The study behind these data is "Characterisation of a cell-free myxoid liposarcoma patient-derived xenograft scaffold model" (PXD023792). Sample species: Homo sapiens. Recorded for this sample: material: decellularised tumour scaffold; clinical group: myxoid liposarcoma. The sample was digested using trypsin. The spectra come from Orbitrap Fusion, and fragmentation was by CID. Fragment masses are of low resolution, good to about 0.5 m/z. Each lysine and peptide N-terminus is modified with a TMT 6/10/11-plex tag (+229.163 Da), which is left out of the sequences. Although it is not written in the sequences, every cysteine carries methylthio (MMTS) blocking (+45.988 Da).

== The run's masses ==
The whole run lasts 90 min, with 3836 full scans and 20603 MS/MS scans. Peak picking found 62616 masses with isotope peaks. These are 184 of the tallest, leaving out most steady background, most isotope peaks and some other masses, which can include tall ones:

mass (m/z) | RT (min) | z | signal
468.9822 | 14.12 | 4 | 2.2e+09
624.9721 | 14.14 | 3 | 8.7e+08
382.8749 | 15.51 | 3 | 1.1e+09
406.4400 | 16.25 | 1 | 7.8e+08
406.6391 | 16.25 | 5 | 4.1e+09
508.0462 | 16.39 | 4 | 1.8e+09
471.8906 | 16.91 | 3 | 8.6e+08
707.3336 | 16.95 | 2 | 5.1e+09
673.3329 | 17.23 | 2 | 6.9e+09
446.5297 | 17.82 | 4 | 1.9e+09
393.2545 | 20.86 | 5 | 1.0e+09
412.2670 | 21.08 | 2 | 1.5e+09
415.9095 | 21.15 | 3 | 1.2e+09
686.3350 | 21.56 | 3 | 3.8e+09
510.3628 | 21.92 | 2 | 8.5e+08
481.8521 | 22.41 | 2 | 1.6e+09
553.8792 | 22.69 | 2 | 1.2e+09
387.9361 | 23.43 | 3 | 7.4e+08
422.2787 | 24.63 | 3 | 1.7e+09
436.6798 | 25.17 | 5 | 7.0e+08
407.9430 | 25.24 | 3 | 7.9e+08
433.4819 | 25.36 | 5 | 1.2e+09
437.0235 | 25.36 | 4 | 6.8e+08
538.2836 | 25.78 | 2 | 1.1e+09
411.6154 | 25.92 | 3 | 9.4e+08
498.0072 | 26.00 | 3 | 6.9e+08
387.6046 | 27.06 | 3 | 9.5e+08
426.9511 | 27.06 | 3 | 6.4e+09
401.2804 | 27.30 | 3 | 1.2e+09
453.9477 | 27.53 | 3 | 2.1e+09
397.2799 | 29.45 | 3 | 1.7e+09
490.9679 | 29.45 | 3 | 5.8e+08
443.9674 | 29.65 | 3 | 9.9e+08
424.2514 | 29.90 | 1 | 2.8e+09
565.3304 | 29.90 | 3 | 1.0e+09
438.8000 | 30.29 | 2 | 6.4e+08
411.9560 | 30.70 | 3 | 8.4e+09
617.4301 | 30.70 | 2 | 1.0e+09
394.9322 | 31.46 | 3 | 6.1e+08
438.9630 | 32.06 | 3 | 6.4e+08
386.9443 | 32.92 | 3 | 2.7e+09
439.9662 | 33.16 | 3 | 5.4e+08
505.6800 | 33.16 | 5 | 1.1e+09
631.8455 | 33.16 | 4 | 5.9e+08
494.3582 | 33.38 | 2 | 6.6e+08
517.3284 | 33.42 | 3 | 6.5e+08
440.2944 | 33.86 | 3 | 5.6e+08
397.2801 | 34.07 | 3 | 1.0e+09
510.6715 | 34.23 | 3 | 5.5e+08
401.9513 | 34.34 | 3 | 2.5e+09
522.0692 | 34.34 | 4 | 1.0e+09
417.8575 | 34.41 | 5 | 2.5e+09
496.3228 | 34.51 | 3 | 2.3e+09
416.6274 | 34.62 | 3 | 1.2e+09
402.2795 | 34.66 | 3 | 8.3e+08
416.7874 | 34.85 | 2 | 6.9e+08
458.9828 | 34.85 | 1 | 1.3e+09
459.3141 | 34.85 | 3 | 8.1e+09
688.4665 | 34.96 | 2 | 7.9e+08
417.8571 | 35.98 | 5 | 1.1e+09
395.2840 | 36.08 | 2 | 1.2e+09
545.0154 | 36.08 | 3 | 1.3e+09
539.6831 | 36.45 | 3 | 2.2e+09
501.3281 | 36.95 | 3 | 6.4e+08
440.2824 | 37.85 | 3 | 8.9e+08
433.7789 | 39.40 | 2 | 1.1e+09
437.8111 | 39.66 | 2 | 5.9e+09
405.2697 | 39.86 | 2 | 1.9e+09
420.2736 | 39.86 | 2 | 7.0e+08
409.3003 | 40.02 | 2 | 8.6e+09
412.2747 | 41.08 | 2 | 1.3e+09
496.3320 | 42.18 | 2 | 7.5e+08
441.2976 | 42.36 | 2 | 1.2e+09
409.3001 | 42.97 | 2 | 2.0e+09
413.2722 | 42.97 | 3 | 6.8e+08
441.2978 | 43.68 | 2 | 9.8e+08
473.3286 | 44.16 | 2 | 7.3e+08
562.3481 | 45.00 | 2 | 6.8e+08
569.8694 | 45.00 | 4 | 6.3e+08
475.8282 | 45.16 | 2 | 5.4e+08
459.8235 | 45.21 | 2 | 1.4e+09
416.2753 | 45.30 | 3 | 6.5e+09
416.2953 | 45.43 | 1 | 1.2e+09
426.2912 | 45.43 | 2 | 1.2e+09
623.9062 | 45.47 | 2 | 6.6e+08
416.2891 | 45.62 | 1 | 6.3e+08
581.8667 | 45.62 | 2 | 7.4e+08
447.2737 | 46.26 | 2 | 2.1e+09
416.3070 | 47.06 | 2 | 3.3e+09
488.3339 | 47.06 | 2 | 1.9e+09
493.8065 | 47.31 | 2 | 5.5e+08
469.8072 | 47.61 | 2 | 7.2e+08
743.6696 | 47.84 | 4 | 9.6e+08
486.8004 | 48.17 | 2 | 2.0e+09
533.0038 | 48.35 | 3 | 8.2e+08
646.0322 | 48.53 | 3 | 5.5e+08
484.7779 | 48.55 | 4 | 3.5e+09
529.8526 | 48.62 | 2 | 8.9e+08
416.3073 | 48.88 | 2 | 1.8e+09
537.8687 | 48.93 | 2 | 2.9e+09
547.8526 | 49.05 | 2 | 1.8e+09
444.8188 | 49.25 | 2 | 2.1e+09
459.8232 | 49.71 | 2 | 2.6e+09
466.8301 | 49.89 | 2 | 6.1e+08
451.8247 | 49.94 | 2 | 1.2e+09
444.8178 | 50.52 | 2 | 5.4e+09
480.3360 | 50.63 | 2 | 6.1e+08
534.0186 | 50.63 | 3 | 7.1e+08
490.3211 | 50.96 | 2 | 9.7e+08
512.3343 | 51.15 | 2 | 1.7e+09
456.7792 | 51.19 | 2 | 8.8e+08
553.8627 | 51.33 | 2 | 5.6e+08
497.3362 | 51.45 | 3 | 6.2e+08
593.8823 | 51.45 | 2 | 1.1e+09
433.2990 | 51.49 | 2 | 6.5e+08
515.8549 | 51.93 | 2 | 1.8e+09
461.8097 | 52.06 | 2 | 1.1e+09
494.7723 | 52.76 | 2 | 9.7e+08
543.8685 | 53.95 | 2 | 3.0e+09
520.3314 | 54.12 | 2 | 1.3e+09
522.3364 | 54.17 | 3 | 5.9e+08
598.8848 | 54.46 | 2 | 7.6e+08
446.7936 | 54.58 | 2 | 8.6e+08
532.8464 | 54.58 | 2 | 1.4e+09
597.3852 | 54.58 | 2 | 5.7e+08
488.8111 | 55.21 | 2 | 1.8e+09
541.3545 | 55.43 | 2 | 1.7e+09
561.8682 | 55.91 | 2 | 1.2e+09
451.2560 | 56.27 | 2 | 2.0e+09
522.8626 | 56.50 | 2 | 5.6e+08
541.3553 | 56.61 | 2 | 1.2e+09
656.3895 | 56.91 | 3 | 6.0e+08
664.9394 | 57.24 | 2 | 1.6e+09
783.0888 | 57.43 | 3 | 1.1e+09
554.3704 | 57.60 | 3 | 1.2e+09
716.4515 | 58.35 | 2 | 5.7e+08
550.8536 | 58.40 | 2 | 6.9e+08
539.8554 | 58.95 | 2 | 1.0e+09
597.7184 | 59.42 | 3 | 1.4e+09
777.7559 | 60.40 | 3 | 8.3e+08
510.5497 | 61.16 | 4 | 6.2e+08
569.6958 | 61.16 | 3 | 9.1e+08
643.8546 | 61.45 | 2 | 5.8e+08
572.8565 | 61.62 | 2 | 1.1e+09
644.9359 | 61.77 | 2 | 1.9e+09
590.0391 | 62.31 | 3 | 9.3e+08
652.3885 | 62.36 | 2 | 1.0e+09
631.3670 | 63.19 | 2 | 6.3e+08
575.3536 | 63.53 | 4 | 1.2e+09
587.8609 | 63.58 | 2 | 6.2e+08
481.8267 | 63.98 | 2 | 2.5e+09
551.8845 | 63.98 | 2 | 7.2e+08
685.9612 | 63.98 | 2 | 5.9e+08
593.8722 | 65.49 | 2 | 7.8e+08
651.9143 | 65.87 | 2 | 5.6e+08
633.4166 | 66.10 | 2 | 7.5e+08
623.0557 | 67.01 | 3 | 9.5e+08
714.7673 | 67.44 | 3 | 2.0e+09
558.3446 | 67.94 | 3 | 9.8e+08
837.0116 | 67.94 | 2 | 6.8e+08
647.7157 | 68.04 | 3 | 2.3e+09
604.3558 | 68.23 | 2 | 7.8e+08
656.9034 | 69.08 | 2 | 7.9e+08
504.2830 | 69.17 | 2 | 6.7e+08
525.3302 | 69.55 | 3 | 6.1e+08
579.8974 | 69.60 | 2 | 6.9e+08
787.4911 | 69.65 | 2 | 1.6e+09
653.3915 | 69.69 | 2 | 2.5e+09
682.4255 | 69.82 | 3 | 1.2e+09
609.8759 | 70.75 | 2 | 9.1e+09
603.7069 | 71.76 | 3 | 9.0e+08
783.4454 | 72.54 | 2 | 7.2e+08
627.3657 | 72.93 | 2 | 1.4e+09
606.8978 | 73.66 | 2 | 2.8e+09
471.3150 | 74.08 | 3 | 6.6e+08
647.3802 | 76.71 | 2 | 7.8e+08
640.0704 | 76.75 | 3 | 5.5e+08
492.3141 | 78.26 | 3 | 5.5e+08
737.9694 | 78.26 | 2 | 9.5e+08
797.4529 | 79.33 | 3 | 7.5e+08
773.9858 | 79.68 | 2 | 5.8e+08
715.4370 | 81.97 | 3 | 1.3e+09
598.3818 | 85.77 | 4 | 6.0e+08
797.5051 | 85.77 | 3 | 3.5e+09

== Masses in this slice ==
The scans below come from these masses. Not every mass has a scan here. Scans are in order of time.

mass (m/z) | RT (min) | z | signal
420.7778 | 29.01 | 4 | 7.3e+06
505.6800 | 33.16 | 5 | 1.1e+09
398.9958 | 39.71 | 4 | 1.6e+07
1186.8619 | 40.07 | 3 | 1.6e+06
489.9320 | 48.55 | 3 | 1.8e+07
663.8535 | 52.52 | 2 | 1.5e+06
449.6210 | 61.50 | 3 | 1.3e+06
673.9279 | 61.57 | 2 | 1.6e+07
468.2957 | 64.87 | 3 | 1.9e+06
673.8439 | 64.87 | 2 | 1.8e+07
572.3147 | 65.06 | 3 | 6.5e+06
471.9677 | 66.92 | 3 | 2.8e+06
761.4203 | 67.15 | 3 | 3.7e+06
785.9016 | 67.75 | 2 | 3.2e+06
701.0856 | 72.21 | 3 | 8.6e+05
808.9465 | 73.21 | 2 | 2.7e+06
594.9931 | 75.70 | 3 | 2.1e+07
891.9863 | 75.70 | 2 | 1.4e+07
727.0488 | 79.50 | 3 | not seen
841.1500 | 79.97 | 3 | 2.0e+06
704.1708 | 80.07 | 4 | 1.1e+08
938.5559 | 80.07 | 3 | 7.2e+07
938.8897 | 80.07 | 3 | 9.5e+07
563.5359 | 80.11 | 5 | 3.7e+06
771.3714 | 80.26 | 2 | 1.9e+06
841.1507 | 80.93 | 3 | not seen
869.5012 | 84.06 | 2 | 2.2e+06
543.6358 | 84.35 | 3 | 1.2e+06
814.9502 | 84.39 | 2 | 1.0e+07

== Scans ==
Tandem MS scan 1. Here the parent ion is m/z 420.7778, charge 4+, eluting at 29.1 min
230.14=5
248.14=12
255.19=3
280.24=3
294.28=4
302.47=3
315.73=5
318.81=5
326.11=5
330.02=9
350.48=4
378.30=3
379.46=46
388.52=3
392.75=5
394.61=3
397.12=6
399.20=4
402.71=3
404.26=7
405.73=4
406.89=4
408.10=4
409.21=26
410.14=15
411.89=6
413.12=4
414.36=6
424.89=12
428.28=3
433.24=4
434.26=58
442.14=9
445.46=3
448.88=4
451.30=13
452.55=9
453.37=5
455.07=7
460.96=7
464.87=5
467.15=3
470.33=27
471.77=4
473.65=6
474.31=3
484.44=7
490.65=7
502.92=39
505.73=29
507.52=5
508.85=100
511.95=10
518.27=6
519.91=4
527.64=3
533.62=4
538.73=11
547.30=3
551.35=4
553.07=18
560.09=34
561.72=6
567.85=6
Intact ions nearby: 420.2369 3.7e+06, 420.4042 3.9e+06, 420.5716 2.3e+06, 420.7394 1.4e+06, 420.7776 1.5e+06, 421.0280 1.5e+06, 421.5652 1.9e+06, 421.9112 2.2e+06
Likeliest peptide: KAPQPAKPR, 90%
Assigned peaks:
511.95: y7 2+
330.02: b2 2+
442.14: b4 2+
502.92: b8 3+

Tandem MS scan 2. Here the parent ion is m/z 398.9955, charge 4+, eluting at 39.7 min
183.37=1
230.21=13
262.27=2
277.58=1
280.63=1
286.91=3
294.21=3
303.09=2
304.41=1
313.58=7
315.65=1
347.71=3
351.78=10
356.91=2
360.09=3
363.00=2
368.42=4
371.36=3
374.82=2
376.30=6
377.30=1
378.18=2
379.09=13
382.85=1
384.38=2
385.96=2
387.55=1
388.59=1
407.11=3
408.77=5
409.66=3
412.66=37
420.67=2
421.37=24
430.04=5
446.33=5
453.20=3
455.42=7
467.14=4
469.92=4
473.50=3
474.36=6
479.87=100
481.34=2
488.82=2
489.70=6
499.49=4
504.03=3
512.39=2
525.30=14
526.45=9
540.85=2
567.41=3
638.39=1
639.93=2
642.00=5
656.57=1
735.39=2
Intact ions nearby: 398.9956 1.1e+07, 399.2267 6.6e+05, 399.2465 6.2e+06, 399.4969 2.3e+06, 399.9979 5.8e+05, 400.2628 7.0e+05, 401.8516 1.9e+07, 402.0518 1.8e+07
Likeliest peptide: KDRPLCK, 99%
Assigned peaks:
376.30: y1
525.30: y2
368.42: y4 2+
446.33: y5 2+
351.78: b2 2+
377.30: y1 isotope

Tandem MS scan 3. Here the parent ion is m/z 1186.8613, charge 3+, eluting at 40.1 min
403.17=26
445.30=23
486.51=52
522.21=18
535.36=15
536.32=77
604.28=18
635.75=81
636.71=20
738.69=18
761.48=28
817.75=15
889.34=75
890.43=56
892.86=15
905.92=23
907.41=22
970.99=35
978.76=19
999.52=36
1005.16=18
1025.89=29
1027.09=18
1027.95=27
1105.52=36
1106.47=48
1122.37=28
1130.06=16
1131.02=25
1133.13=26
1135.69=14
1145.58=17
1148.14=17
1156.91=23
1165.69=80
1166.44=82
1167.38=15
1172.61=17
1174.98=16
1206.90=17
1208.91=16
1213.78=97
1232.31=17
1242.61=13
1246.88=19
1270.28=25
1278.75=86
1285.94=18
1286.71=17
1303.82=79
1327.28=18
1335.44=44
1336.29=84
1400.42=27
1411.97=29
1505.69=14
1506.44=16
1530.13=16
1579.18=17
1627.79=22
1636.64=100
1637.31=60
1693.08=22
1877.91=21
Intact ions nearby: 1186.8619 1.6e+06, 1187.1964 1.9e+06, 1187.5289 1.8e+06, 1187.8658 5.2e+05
Likeliest peptide: TAM[+15.9949]STPHVAEPAENEQDEQDEN[+0.9840]GAEASADLR, 90%
Assigned peaks:
403.17: y3
761.48: y7
889.34: y9
445.30: y9 2+
1877.91: y17
1411.97: y26 2+
486.51: b7 2+
635.75: b10 2+
905.92: b15 2+
1027.95: b17 2+
1213.78: b20 2+
1335.44: b22 2+
1636.64: b29 2+
1693.08: b30 2+
1242.61: a10
1505.69: y14 or y28 2+

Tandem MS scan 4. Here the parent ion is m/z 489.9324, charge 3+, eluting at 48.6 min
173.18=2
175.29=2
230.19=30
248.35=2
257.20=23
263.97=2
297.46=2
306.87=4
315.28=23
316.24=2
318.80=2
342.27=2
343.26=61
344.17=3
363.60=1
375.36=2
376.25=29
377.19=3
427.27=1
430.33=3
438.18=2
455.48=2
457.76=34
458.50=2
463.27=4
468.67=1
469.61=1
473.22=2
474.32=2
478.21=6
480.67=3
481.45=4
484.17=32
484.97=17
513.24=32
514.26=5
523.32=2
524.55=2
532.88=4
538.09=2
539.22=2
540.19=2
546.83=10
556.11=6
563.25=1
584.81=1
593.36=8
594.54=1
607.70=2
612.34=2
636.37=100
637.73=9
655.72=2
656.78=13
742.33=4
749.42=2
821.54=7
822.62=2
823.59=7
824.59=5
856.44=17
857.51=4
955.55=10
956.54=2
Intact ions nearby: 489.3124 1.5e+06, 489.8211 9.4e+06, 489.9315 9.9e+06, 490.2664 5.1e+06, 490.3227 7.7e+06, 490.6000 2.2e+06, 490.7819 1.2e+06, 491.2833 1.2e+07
Likeliest peptide: TVYCNVHK, 99%
Assigned peaks:
376.25: y1
513.24: y2
257.20: y2 2+
306.87: y3 2+
430.33: b2
593.36: b3
742.33: b4
856.44: b5
955.55: b6
478.21: b6 2+
546.83: b7 2+
484.17: precursor-H2O 3+
377.19: y1 isotope
514.26: y2 isotope
594.54: b3 isotope
857.51: b5 isotope
956.54: b6 isotope

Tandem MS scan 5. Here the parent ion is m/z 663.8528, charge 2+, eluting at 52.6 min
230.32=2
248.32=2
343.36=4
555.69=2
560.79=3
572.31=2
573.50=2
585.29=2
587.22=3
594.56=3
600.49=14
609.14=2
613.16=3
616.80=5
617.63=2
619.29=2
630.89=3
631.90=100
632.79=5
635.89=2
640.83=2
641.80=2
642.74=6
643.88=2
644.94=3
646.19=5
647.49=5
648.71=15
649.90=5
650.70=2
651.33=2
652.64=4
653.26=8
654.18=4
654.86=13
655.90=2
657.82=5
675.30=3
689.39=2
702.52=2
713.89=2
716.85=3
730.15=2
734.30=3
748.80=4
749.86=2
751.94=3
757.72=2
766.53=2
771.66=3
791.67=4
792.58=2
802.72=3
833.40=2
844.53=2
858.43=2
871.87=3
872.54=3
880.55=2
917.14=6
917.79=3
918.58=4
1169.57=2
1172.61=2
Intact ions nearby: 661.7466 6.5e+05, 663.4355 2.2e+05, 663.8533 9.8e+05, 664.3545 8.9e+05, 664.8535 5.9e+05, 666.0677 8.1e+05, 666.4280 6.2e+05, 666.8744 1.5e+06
Likeliest peptide: LCTM[+15.9949]GPGK, 90%
Assigned peaks:
734.30: y5
343.36: b1
654.86: precursor-H2O 2+

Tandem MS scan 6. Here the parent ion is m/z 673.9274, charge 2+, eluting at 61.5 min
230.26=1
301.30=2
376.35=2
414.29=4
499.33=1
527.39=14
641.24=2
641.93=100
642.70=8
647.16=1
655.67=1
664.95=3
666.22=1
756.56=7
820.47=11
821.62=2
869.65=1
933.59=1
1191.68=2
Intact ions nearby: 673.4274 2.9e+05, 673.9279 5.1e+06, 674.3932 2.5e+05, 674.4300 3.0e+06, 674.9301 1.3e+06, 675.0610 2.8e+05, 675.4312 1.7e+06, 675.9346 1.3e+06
Likeliest peptide: ALLPSM[+15.9949]IK, 99%
Assigned peaks:
376.35: y1
820.47: y5
933.59: y6
301.30: b1
414.29: b2
527.39: b3
664.95: precursor-H2O 2+
821.62: y5 isotope

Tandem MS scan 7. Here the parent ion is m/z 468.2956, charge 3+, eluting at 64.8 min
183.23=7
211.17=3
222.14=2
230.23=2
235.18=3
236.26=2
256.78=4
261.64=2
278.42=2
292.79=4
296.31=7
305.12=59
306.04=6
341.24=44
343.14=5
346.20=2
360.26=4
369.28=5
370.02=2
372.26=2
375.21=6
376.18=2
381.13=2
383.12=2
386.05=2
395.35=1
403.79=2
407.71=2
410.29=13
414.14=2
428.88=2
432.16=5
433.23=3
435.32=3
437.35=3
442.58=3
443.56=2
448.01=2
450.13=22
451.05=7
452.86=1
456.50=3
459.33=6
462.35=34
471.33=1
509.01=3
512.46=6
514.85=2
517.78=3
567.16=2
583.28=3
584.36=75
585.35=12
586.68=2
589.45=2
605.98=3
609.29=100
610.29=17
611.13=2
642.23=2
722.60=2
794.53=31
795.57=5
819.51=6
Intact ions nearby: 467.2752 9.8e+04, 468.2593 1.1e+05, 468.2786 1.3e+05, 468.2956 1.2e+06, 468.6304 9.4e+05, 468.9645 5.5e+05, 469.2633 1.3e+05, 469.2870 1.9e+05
Likeliest peptide: LQIPIPHSLR, 99%
Assigned peaks:
375.21: y3
609.29: y5
305.12: y5 2+
819.51: y7
410.29: y7 2+
343.14: b1
584.36: b3
341.24: b4 2+
794.53: b5
462.35: precursor-H2O 3+
376.18: y3 isotope
585.35: b3 isotope
610.29: y5 isotope
795.57: b5 isotope

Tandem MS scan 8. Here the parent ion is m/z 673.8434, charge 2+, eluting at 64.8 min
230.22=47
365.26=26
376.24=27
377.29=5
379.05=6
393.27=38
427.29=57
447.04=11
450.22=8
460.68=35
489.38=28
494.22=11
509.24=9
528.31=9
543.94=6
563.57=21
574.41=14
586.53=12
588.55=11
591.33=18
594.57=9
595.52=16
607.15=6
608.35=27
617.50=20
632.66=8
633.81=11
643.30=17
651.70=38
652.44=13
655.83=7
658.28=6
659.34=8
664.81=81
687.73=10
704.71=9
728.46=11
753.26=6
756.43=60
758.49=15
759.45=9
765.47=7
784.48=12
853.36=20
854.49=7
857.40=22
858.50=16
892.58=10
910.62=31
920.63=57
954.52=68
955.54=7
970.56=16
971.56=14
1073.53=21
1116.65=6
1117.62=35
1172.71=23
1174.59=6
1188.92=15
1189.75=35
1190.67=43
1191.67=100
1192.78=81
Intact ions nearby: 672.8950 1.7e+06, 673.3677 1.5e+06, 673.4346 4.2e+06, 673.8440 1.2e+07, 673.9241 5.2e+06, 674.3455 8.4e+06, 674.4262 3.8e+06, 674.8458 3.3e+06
Likeliest peptide: YTCLPGYVR, 99%
Assigned peaks:
591.33: y5
427.29: y7 2+
954.52: y8
393.27: b1
643.30: b3
756.43: b4
910.62: b6
1073.53: b7
1172.71: b8
574.41: y5-NH3
892.58: b6-H2O
365.26: a1
728.46: a4
494.22: y4 or b2
853.36: y7 or b5
664.81: precursor-H2O 2+
955.54: y8 isotope

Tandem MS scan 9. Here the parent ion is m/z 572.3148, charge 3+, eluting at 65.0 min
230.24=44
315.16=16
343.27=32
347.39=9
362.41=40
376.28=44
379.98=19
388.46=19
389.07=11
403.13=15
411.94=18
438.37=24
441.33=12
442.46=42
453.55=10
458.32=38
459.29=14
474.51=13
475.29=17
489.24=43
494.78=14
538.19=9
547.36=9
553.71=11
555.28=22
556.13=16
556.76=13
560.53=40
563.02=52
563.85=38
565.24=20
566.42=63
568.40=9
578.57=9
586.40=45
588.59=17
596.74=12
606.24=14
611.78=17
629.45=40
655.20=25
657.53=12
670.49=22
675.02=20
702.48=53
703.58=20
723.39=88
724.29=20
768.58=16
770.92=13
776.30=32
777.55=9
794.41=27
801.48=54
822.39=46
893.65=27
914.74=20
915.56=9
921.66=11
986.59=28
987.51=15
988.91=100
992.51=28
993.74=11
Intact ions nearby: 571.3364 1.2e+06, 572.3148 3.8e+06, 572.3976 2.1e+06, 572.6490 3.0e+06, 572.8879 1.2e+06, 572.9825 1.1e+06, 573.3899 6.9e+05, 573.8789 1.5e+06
Likeliest peptide: NCISTVVHQGLIR, 99%
Assigned peaks:
458.32: y4
586.40: y5
723.39: y6
362.41: y6 2+
822.39: y7
411.94: y7 2+
921.66: y8
555.28: y10 2+
611.78: y11 2+
606.24: b3
794.41: b5
992.51: b7
565.24: b8 2+
629.45: b9 2+
770.92: b12 2+
441.33: y4-NH3
568.40: y5-H2O
438.37: b6-H2O 2+
566.42: precursor-H2O 3+
459.29: y4 isotope
724.29: y6 isotope

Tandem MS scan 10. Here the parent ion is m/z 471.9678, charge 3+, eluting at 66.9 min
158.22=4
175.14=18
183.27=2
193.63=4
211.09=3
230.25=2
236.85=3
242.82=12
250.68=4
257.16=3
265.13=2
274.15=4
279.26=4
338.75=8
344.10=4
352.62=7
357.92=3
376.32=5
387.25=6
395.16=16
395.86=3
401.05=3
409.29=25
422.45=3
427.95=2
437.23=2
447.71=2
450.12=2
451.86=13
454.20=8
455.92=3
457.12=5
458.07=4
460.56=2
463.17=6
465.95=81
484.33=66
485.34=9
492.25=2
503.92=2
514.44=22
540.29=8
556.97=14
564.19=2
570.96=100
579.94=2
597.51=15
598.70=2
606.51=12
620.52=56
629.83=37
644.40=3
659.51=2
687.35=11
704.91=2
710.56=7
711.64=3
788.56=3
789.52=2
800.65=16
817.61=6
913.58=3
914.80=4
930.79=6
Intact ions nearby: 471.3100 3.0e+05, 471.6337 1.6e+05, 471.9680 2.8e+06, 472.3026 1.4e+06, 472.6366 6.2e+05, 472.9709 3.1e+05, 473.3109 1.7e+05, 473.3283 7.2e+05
Likeliest peptide: RNGFLLPLVR, 99%
Assigned peaks:
175.14: y1
274.15: y2
387.25: y3
484.33: y4
242.82: y4 2+
597.51: y5
710.56: y6
250.68: b2 2+
279.26: b3 2+
817.61: b5
409.29: b5 2+
465.95: b6 2+
514.44: b7 2+
570.96: b8 2+
620.52: b9 2+
540.29: b3-NH3
687.35: b4-NH3
913.58: b6-NH3
485.34: y4 isotope
598.70: y5 isotope
711.64: y6 isotope

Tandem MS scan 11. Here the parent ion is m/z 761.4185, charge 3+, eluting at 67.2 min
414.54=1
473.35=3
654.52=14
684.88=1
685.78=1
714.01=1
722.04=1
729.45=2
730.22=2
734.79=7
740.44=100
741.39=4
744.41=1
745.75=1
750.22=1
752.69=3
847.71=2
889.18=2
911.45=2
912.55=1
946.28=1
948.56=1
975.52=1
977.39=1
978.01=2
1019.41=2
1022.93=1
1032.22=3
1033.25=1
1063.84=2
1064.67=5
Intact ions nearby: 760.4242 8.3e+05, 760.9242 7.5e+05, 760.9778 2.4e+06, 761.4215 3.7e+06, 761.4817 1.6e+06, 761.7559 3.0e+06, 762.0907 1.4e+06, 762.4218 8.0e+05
Likeliest peptide: unassigned

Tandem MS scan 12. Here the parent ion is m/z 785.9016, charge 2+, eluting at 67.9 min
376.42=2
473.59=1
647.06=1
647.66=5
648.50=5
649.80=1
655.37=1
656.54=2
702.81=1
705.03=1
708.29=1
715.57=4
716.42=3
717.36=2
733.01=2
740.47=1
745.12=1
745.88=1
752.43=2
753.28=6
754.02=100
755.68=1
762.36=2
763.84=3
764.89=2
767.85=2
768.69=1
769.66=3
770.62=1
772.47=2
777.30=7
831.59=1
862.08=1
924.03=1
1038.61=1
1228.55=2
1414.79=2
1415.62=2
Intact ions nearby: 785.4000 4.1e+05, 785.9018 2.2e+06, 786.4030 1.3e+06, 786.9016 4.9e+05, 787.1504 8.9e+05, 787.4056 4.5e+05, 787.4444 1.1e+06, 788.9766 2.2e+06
Likeliest peptide: LAQM[+15.9949]SICSSLAR, 60%
Assigned peaks: -

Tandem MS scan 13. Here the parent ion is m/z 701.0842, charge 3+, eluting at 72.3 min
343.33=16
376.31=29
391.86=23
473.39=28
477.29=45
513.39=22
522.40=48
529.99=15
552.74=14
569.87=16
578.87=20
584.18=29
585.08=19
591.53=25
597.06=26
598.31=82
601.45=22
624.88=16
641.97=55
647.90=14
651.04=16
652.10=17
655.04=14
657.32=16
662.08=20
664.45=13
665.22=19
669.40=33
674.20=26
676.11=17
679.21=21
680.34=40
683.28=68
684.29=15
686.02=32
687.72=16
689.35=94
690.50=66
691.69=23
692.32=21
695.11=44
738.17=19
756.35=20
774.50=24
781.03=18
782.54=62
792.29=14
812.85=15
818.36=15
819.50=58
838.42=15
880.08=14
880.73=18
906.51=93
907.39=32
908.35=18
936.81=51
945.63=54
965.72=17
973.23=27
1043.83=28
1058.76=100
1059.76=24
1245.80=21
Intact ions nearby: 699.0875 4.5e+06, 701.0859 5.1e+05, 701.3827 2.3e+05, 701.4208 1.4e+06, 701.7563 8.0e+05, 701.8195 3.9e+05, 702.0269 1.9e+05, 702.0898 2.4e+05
Likeliest peptide: LLQVVYLHSN[+0.9840]NITK, 45%; or LLQVVYLHSNN[+0.9840]ITK, 45%
Assigned peaks (first sequence):
376.31: y1
477.29: y2
819.50: y5
906.51: y6
522.40: y7 2+
578.87: y8 2+
880.08: y13 2+
343.33: b1
782.54: b5
945.63: b6
1058.76: b7
529.99: b7 2+
598.31: b8 2+
641.97: b9 2+
756.35: b11 2+
812.85: b12 2+
695.11: precursor-H2O 3+
907.39: y6 isotope
1059.76: b7 isotope

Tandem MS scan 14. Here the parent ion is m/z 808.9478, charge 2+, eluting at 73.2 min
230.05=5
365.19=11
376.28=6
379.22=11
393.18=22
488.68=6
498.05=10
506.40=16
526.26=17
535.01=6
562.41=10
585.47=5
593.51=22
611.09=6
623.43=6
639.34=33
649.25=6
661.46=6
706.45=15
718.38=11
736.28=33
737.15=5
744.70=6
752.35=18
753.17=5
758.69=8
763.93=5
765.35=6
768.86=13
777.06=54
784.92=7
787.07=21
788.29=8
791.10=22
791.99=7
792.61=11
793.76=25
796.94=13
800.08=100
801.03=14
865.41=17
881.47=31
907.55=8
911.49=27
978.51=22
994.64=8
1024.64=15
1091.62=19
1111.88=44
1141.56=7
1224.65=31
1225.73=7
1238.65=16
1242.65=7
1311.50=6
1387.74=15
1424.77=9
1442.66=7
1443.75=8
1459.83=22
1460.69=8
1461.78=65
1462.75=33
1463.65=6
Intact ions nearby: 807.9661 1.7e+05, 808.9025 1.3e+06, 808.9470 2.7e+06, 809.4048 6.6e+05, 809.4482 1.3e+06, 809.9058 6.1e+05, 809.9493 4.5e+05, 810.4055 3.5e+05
Likeliest peptide: YLSLSNSFTSLR, 99%
Assigned peaks:
623.43: y5
911.49: y8
1024.64: y9
1111.88: y10
1224.65: y11
393.18: b1
506.40: b2
593.51: b3
706.45: b4
793.76: b5
907.55: b6
994.64: b7
1141.56: b8
1242.65: b9
1442.66: b11
1424.77: b11-H2O
365.19: a1
800.08: precursor-H2O 2+

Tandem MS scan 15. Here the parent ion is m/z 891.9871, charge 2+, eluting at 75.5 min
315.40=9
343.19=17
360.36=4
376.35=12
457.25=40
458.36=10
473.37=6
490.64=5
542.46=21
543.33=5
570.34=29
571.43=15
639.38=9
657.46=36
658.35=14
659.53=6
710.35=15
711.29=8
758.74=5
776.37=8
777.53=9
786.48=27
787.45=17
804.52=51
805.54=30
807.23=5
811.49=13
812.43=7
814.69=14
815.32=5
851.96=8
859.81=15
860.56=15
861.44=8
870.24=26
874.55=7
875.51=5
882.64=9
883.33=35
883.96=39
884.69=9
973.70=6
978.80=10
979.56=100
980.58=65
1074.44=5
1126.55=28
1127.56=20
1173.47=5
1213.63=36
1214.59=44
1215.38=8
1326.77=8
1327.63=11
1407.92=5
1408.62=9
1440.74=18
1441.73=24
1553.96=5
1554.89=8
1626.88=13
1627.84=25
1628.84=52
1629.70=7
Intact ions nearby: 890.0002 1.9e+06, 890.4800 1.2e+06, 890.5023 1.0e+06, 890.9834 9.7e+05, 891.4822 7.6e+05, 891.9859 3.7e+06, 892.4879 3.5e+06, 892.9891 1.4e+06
Likeliest peptide: LNISFPATGCQK, 99%
Assigned peaks:
376.35: y1
710.35: y4
811.49: y5
979.56: y7
1126.55: y8
1213.63: y9
1326.77: y10
1440.74: y11
343.19: b1
457.25: b2
570.34: b3
657.46: b4
804.52: b5
639.38: b4-H2O
786.48: b5-H2O
315.40: a1
542.46: a3
883.33: precursor-H2O 2+
883.96: precursor-NH3 2+
458.36: b2 isotope
571.43: b3 isotope
658.35: b4 isotope
711.29: y4 isotope
805.54: b5 isotope
812.43: y5 isotope
980.58: y7 isotope
1127.56: y8 isotope

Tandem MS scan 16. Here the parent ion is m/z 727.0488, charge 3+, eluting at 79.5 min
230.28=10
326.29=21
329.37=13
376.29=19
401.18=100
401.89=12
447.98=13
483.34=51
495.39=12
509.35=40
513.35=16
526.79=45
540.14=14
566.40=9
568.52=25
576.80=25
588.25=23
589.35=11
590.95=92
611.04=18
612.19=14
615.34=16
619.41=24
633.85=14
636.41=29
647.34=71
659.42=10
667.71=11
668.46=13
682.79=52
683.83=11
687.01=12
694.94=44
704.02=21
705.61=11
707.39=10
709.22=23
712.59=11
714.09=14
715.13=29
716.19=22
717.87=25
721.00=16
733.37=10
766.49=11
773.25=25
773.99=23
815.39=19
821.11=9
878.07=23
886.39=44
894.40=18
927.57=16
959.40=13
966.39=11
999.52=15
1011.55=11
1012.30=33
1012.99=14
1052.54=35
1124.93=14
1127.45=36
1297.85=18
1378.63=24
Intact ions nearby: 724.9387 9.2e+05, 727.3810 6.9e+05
Likeliest peptide: KVDSEYIATVCGSFR, 99%
Assigned peaks:
615.34: y5
714.09: y6
815.39: y7
886.39: y8
999.52: y9
1378.63: y12
401.18: b3 2+
509.35: b5 2+
590.95: b6 2+
647.34: b7 2+
682.79: b8 2+
733.37: b9 2+
668.46: b2-H2O
773.99: b10-H2O 2+

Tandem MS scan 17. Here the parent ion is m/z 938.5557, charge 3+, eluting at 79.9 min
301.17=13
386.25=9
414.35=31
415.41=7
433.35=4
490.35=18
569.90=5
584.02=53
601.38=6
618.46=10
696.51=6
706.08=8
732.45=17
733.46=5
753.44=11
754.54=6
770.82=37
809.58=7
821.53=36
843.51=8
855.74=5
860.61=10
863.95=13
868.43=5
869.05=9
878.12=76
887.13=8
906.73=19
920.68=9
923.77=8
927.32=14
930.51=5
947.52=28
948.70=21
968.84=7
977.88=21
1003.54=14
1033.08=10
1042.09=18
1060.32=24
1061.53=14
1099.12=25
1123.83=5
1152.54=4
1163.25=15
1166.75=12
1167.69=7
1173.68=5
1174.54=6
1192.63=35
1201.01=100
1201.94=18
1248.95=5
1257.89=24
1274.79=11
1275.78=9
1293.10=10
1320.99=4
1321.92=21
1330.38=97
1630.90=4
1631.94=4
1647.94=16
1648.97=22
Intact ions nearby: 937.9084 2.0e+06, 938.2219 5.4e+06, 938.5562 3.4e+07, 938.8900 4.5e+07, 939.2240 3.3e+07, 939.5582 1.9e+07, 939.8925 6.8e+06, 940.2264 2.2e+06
Likeliest peptide: ALPGQLKPFETLLSQNQGGK, 99%
Assigned peaks:
433.35: y2
490.35: y3
618.46: y4
732.45: y5
860.61: y6
947.52: y7
1173.68: y9
1274.79: y10
1647.94: y13
1003.54: y14 2+
1123.83: y16 2+
1201.01: y18 2+
301.17: b1
414.35: b2
696.51: b5
809.58: b6
1166.75: b7
584.02: b7 2+
706.08: b9 2+
770.82: b10 2+
977.88: b14 2+
1042.09: b15 2+
1099.12: b16 2+
601.38: y4-NH3
843.51: y6-NH3
930.51: y7-NH3
1630.90: y13-NH3
968.84: b14-H2O 2+
386.25: a2
415.41: b2 isotope
733.46: y5 isotope
948.70: y7 isotope
1167.69: b7 isotope
1275.78: y10 isotope
1631.94: y13-NH3 isotope

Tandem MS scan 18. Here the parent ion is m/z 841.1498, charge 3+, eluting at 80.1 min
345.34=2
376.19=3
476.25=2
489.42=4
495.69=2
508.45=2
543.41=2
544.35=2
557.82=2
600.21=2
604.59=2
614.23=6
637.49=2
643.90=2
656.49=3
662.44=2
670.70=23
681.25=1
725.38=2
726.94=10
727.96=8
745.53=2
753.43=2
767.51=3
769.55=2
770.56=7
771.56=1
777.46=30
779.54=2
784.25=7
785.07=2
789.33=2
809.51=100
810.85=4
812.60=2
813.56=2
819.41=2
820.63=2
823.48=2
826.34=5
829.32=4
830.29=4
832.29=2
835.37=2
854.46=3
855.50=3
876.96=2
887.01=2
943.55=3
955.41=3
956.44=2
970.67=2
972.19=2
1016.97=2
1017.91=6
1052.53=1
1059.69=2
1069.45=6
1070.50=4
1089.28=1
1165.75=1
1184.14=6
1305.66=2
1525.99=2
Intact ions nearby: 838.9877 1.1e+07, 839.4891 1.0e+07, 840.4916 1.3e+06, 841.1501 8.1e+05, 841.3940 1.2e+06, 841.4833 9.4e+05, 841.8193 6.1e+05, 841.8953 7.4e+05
Likeliest peptide: DLKPSNLLLNTTCDLK, 85%; or DLKPSNLLINTTCDLK, 15%
Assigned peaks (first sequence):
376.19: y1
489.42: y2
753.43: y4
854.46: y5
955.41: y6
1069.45: y7
345.34: b1
670.70: b8 2+
726.94: b9 2+
784.25: b10 2+
956.44: y6 isotope
1070.50: y7 isotope

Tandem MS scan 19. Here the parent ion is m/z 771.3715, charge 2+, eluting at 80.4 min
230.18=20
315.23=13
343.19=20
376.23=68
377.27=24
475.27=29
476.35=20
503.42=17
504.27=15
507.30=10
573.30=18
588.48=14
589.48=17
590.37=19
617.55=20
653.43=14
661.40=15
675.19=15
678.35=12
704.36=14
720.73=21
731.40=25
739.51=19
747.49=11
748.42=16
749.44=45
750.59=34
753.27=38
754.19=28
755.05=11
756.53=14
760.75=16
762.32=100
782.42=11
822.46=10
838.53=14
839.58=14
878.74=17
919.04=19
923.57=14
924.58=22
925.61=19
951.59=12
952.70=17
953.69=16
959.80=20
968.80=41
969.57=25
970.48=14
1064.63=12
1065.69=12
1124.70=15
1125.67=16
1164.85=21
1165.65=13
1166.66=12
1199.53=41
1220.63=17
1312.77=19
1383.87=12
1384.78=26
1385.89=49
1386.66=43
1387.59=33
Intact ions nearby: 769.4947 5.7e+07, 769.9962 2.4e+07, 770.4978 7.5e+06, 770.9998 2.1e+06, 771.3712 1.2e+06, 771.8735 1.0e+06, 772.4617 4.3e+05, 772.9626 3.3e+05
Likeliest peptide: LTEFTCYSFR, 98%
Assigned peaks:
822.46: y6
1199.53: y9
343.19: b1
573.30: b3
720.73: b4
1220.63: b8
704.36: y5-NH3
315.23: a1
762.32: precursor-H2O 2+

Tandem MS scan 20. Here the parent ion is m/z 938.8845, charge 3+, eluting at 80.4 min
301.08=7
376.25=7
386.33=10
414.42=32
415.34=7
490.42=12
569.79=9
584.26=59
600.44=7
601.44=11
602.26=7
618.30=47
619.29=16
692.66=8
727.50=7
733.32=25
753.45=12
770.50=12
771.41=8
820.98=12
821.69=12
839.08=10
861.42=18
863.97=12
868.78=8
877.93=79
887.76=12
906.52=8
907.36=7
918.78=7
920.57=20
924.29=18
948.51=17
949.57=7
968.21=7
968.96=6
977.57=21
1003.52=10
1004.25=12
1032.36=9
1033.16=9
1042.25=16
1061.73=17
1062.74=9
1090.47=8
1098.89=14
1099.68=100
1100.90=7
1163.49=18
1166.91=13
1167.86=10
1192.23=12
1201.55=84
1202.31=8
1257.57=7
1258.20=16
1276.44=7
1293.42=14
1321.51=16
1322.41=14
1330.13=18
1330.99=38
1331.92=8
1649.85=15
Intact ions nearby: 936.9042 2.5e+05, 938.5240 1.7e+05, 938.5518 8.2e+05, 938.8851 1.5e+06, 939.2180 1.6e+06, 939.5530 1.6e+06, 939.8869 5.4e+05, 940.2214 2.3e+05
Relative to scan 17, the neutral mass is about 0.99 Da heavier. Shared peaks include that scan's b2, b7, b7 2+, b10 2+, b14 2+, y3, y4 and y14 2+.
Likeliest peptide: ALPGQLKPFETLLSQN[+0.9840]QGGK, 85%; or ALPGQLKPFETLLSQNQ[+0.9840]GGK, 10%
Assigned peaks (first sequence):
376.25: y1
490.42: y3
618.30: y4
733.32: y5
861.42: y6
948.51: y7
1061.73: y8
1003.52: y14 2+
1201.55: y18 2+
1258.20: y19 2+
839.08: y19 3+
301.08: b1
414.42: b2
1166.91: b7
584.26: b7 2+
770.50: b10 2+
820.98: b11 2+
877.93: b12 2+
977.57: b14 2+
1163.49: b17 2+
600.44: y4-H2O
601.44: y4-NH3
868.78: b12-H2O 2+
386.33: a2
619.29: y4 isotope
949.57: y7 isotope
1062.74: y8 isotope
1167.86: b7 isotope

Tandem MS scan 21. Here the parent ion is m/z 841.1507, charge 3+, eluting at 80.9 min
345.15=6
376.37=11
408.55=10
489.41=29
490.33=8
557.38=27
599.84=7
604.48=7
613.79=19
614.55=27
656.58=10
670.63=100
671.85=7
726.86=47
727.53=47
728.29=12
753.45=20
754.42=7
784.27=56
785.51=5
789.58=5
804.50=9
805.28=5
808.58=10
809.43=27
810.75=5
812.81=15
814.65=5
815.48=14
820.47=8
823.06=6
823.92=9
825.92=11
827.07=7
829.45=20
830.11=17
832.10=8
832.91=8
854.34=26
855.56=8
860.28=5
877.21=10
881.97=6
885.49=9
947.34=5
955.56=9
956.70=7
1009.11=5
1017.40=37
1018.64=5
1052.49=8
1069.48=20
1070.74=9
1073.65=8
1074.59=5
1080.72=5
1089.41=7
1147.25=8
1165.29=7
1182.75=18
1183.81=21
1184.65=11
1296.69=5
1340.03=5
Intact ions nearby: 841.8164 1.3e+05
Same precursor as scan 18. The peaks in common include that scan's b1, b8 2+, b10 2+, y1, y2, y4, y6 and y7.
Likeliest peptide: DLKPSNLLLNTTCDLK, 85%; or DLKPSNLLINTTCDLK, 15%
Assigned peaks (first sequence):
376.37: y1
489.41: y2
604.48: y3
753.45: y4
955.56: y6
1069.48: y7
1182.75: y8
1089.41: y15 2+
345.15: b1
815.48: b3
408.55: b3 2+
557.38: b6 2+
613.79: b7 2+
1340.03: b8
670.63: b8 2+
784.27: b10 2+
885.49: b12 2+
1017.40: b14 2+
1073.65: b15 2+
1052.49: y7-NH3
726.86: b9 2+ or y15 3+
854.34: y5 or y13 2+
490.33: y2 isotope
754.42: y4 isotope

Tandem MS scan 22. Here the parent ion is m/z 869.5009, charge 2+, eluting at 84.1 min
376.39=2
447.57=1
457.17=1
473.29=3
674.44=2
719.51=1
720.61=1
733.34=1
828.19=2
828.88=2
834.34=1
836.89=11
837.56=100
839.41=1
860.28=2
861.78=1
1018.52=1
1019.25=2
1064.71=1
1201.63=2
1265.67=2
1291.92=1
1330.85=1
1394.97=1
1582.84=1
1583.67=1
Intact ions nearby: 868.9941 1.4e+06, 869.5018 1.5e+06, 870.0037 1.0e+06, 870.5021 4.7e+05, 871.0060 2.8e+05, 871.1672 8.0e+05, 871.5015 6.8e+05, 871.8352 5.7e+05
Likeliest peptide: NLFEM[+15.9949]AINLAK, 90%
Assigned peaks:
376.39: y1
1064.71: b7

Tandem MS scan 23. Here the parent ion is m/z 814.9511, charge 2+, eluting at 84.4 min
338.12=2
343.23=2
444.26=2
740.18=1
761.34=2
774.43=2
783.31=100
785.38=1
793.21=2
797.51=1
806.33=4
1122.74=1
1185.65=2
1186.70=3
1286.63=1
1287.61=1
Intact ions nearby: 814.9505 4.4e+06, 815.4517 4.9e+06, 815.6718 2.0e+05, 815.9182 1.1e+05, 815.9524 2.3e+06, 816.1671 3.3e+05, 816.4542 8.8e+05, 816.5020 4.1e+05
Likeliest peptide: LTPITIFM[+15.9949]EYR, 90%
Assigned peaks:
338.12: y2
761.34: y5
1185.65: y9
1286.63: y10
343.23: b1
444.26: b2

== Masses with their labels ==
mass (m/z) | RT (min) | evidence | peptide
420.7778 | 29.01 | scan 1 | KAPQPAKPR
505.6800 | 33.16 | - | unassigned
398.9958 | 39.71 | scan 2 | KDRPLCK
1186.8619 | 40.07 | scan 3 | TAM[+15.9949]STPHVAEPAENEQDEQDEN[+0.9840]GAEASADLR
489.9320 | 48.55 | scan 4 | TVYCNVHK
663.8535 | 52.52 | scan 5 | LCTM[+15.9949]GPGK
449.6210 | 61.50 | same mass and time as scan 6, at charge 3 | ALLPSM[+15.9949]IK
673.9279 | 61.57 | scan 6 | ALLPSM[+15.9949]IK
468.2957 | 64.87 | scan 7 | LQIPIPHSLR
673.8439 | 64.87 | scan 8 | YTCLPGYVR
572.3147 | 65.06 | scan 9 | NCISTVVHQGLIR
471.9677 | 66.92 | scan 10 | RNGFLLPLVR
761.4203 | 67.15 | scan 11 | unassigned
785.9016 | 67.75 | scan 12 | LAQM[+15.9949]SICSSLAR (uncertain)
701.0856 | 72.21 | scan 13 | LLQVVYLHSN[+0.9840]NITK (site uncertain)
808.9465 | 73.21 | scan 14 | YLSLSNSFTSLR
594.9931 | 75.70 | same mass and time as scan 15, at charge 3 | LNISFPATGCQK
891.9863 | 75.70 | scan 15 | LNISFPATGCQK
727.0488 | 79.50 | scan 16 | KVDSEYIATVCGSFR
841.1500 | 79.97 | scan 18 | DLKPSNLLLNTTCDLK
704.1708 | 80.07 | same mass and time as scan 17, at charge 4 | ALPGQLKPFETLLSQNQGGK
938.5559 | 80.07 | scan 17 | ALPGQLKPFETLLSQNQGGK
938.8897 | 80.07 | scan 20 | ALPGQLKPFETLLSQN[+0.9840]QGGK (site uncertain)
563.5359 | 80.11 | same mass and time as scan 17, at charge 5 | ALPGQLKPFETLLSQNQGGK
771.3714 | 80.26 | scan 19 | LTEFTCYSFR
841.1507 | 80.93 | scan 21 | DLKPSNLLLNTTCDLK
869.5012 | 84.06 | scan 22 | NLFEM[+15.9949]AINLAK
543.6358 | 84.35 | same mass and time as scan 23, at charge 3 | LTPITIFM[+15.9949]EYR
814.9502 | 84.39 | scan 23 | LTPITIFM[+15.9949]EYR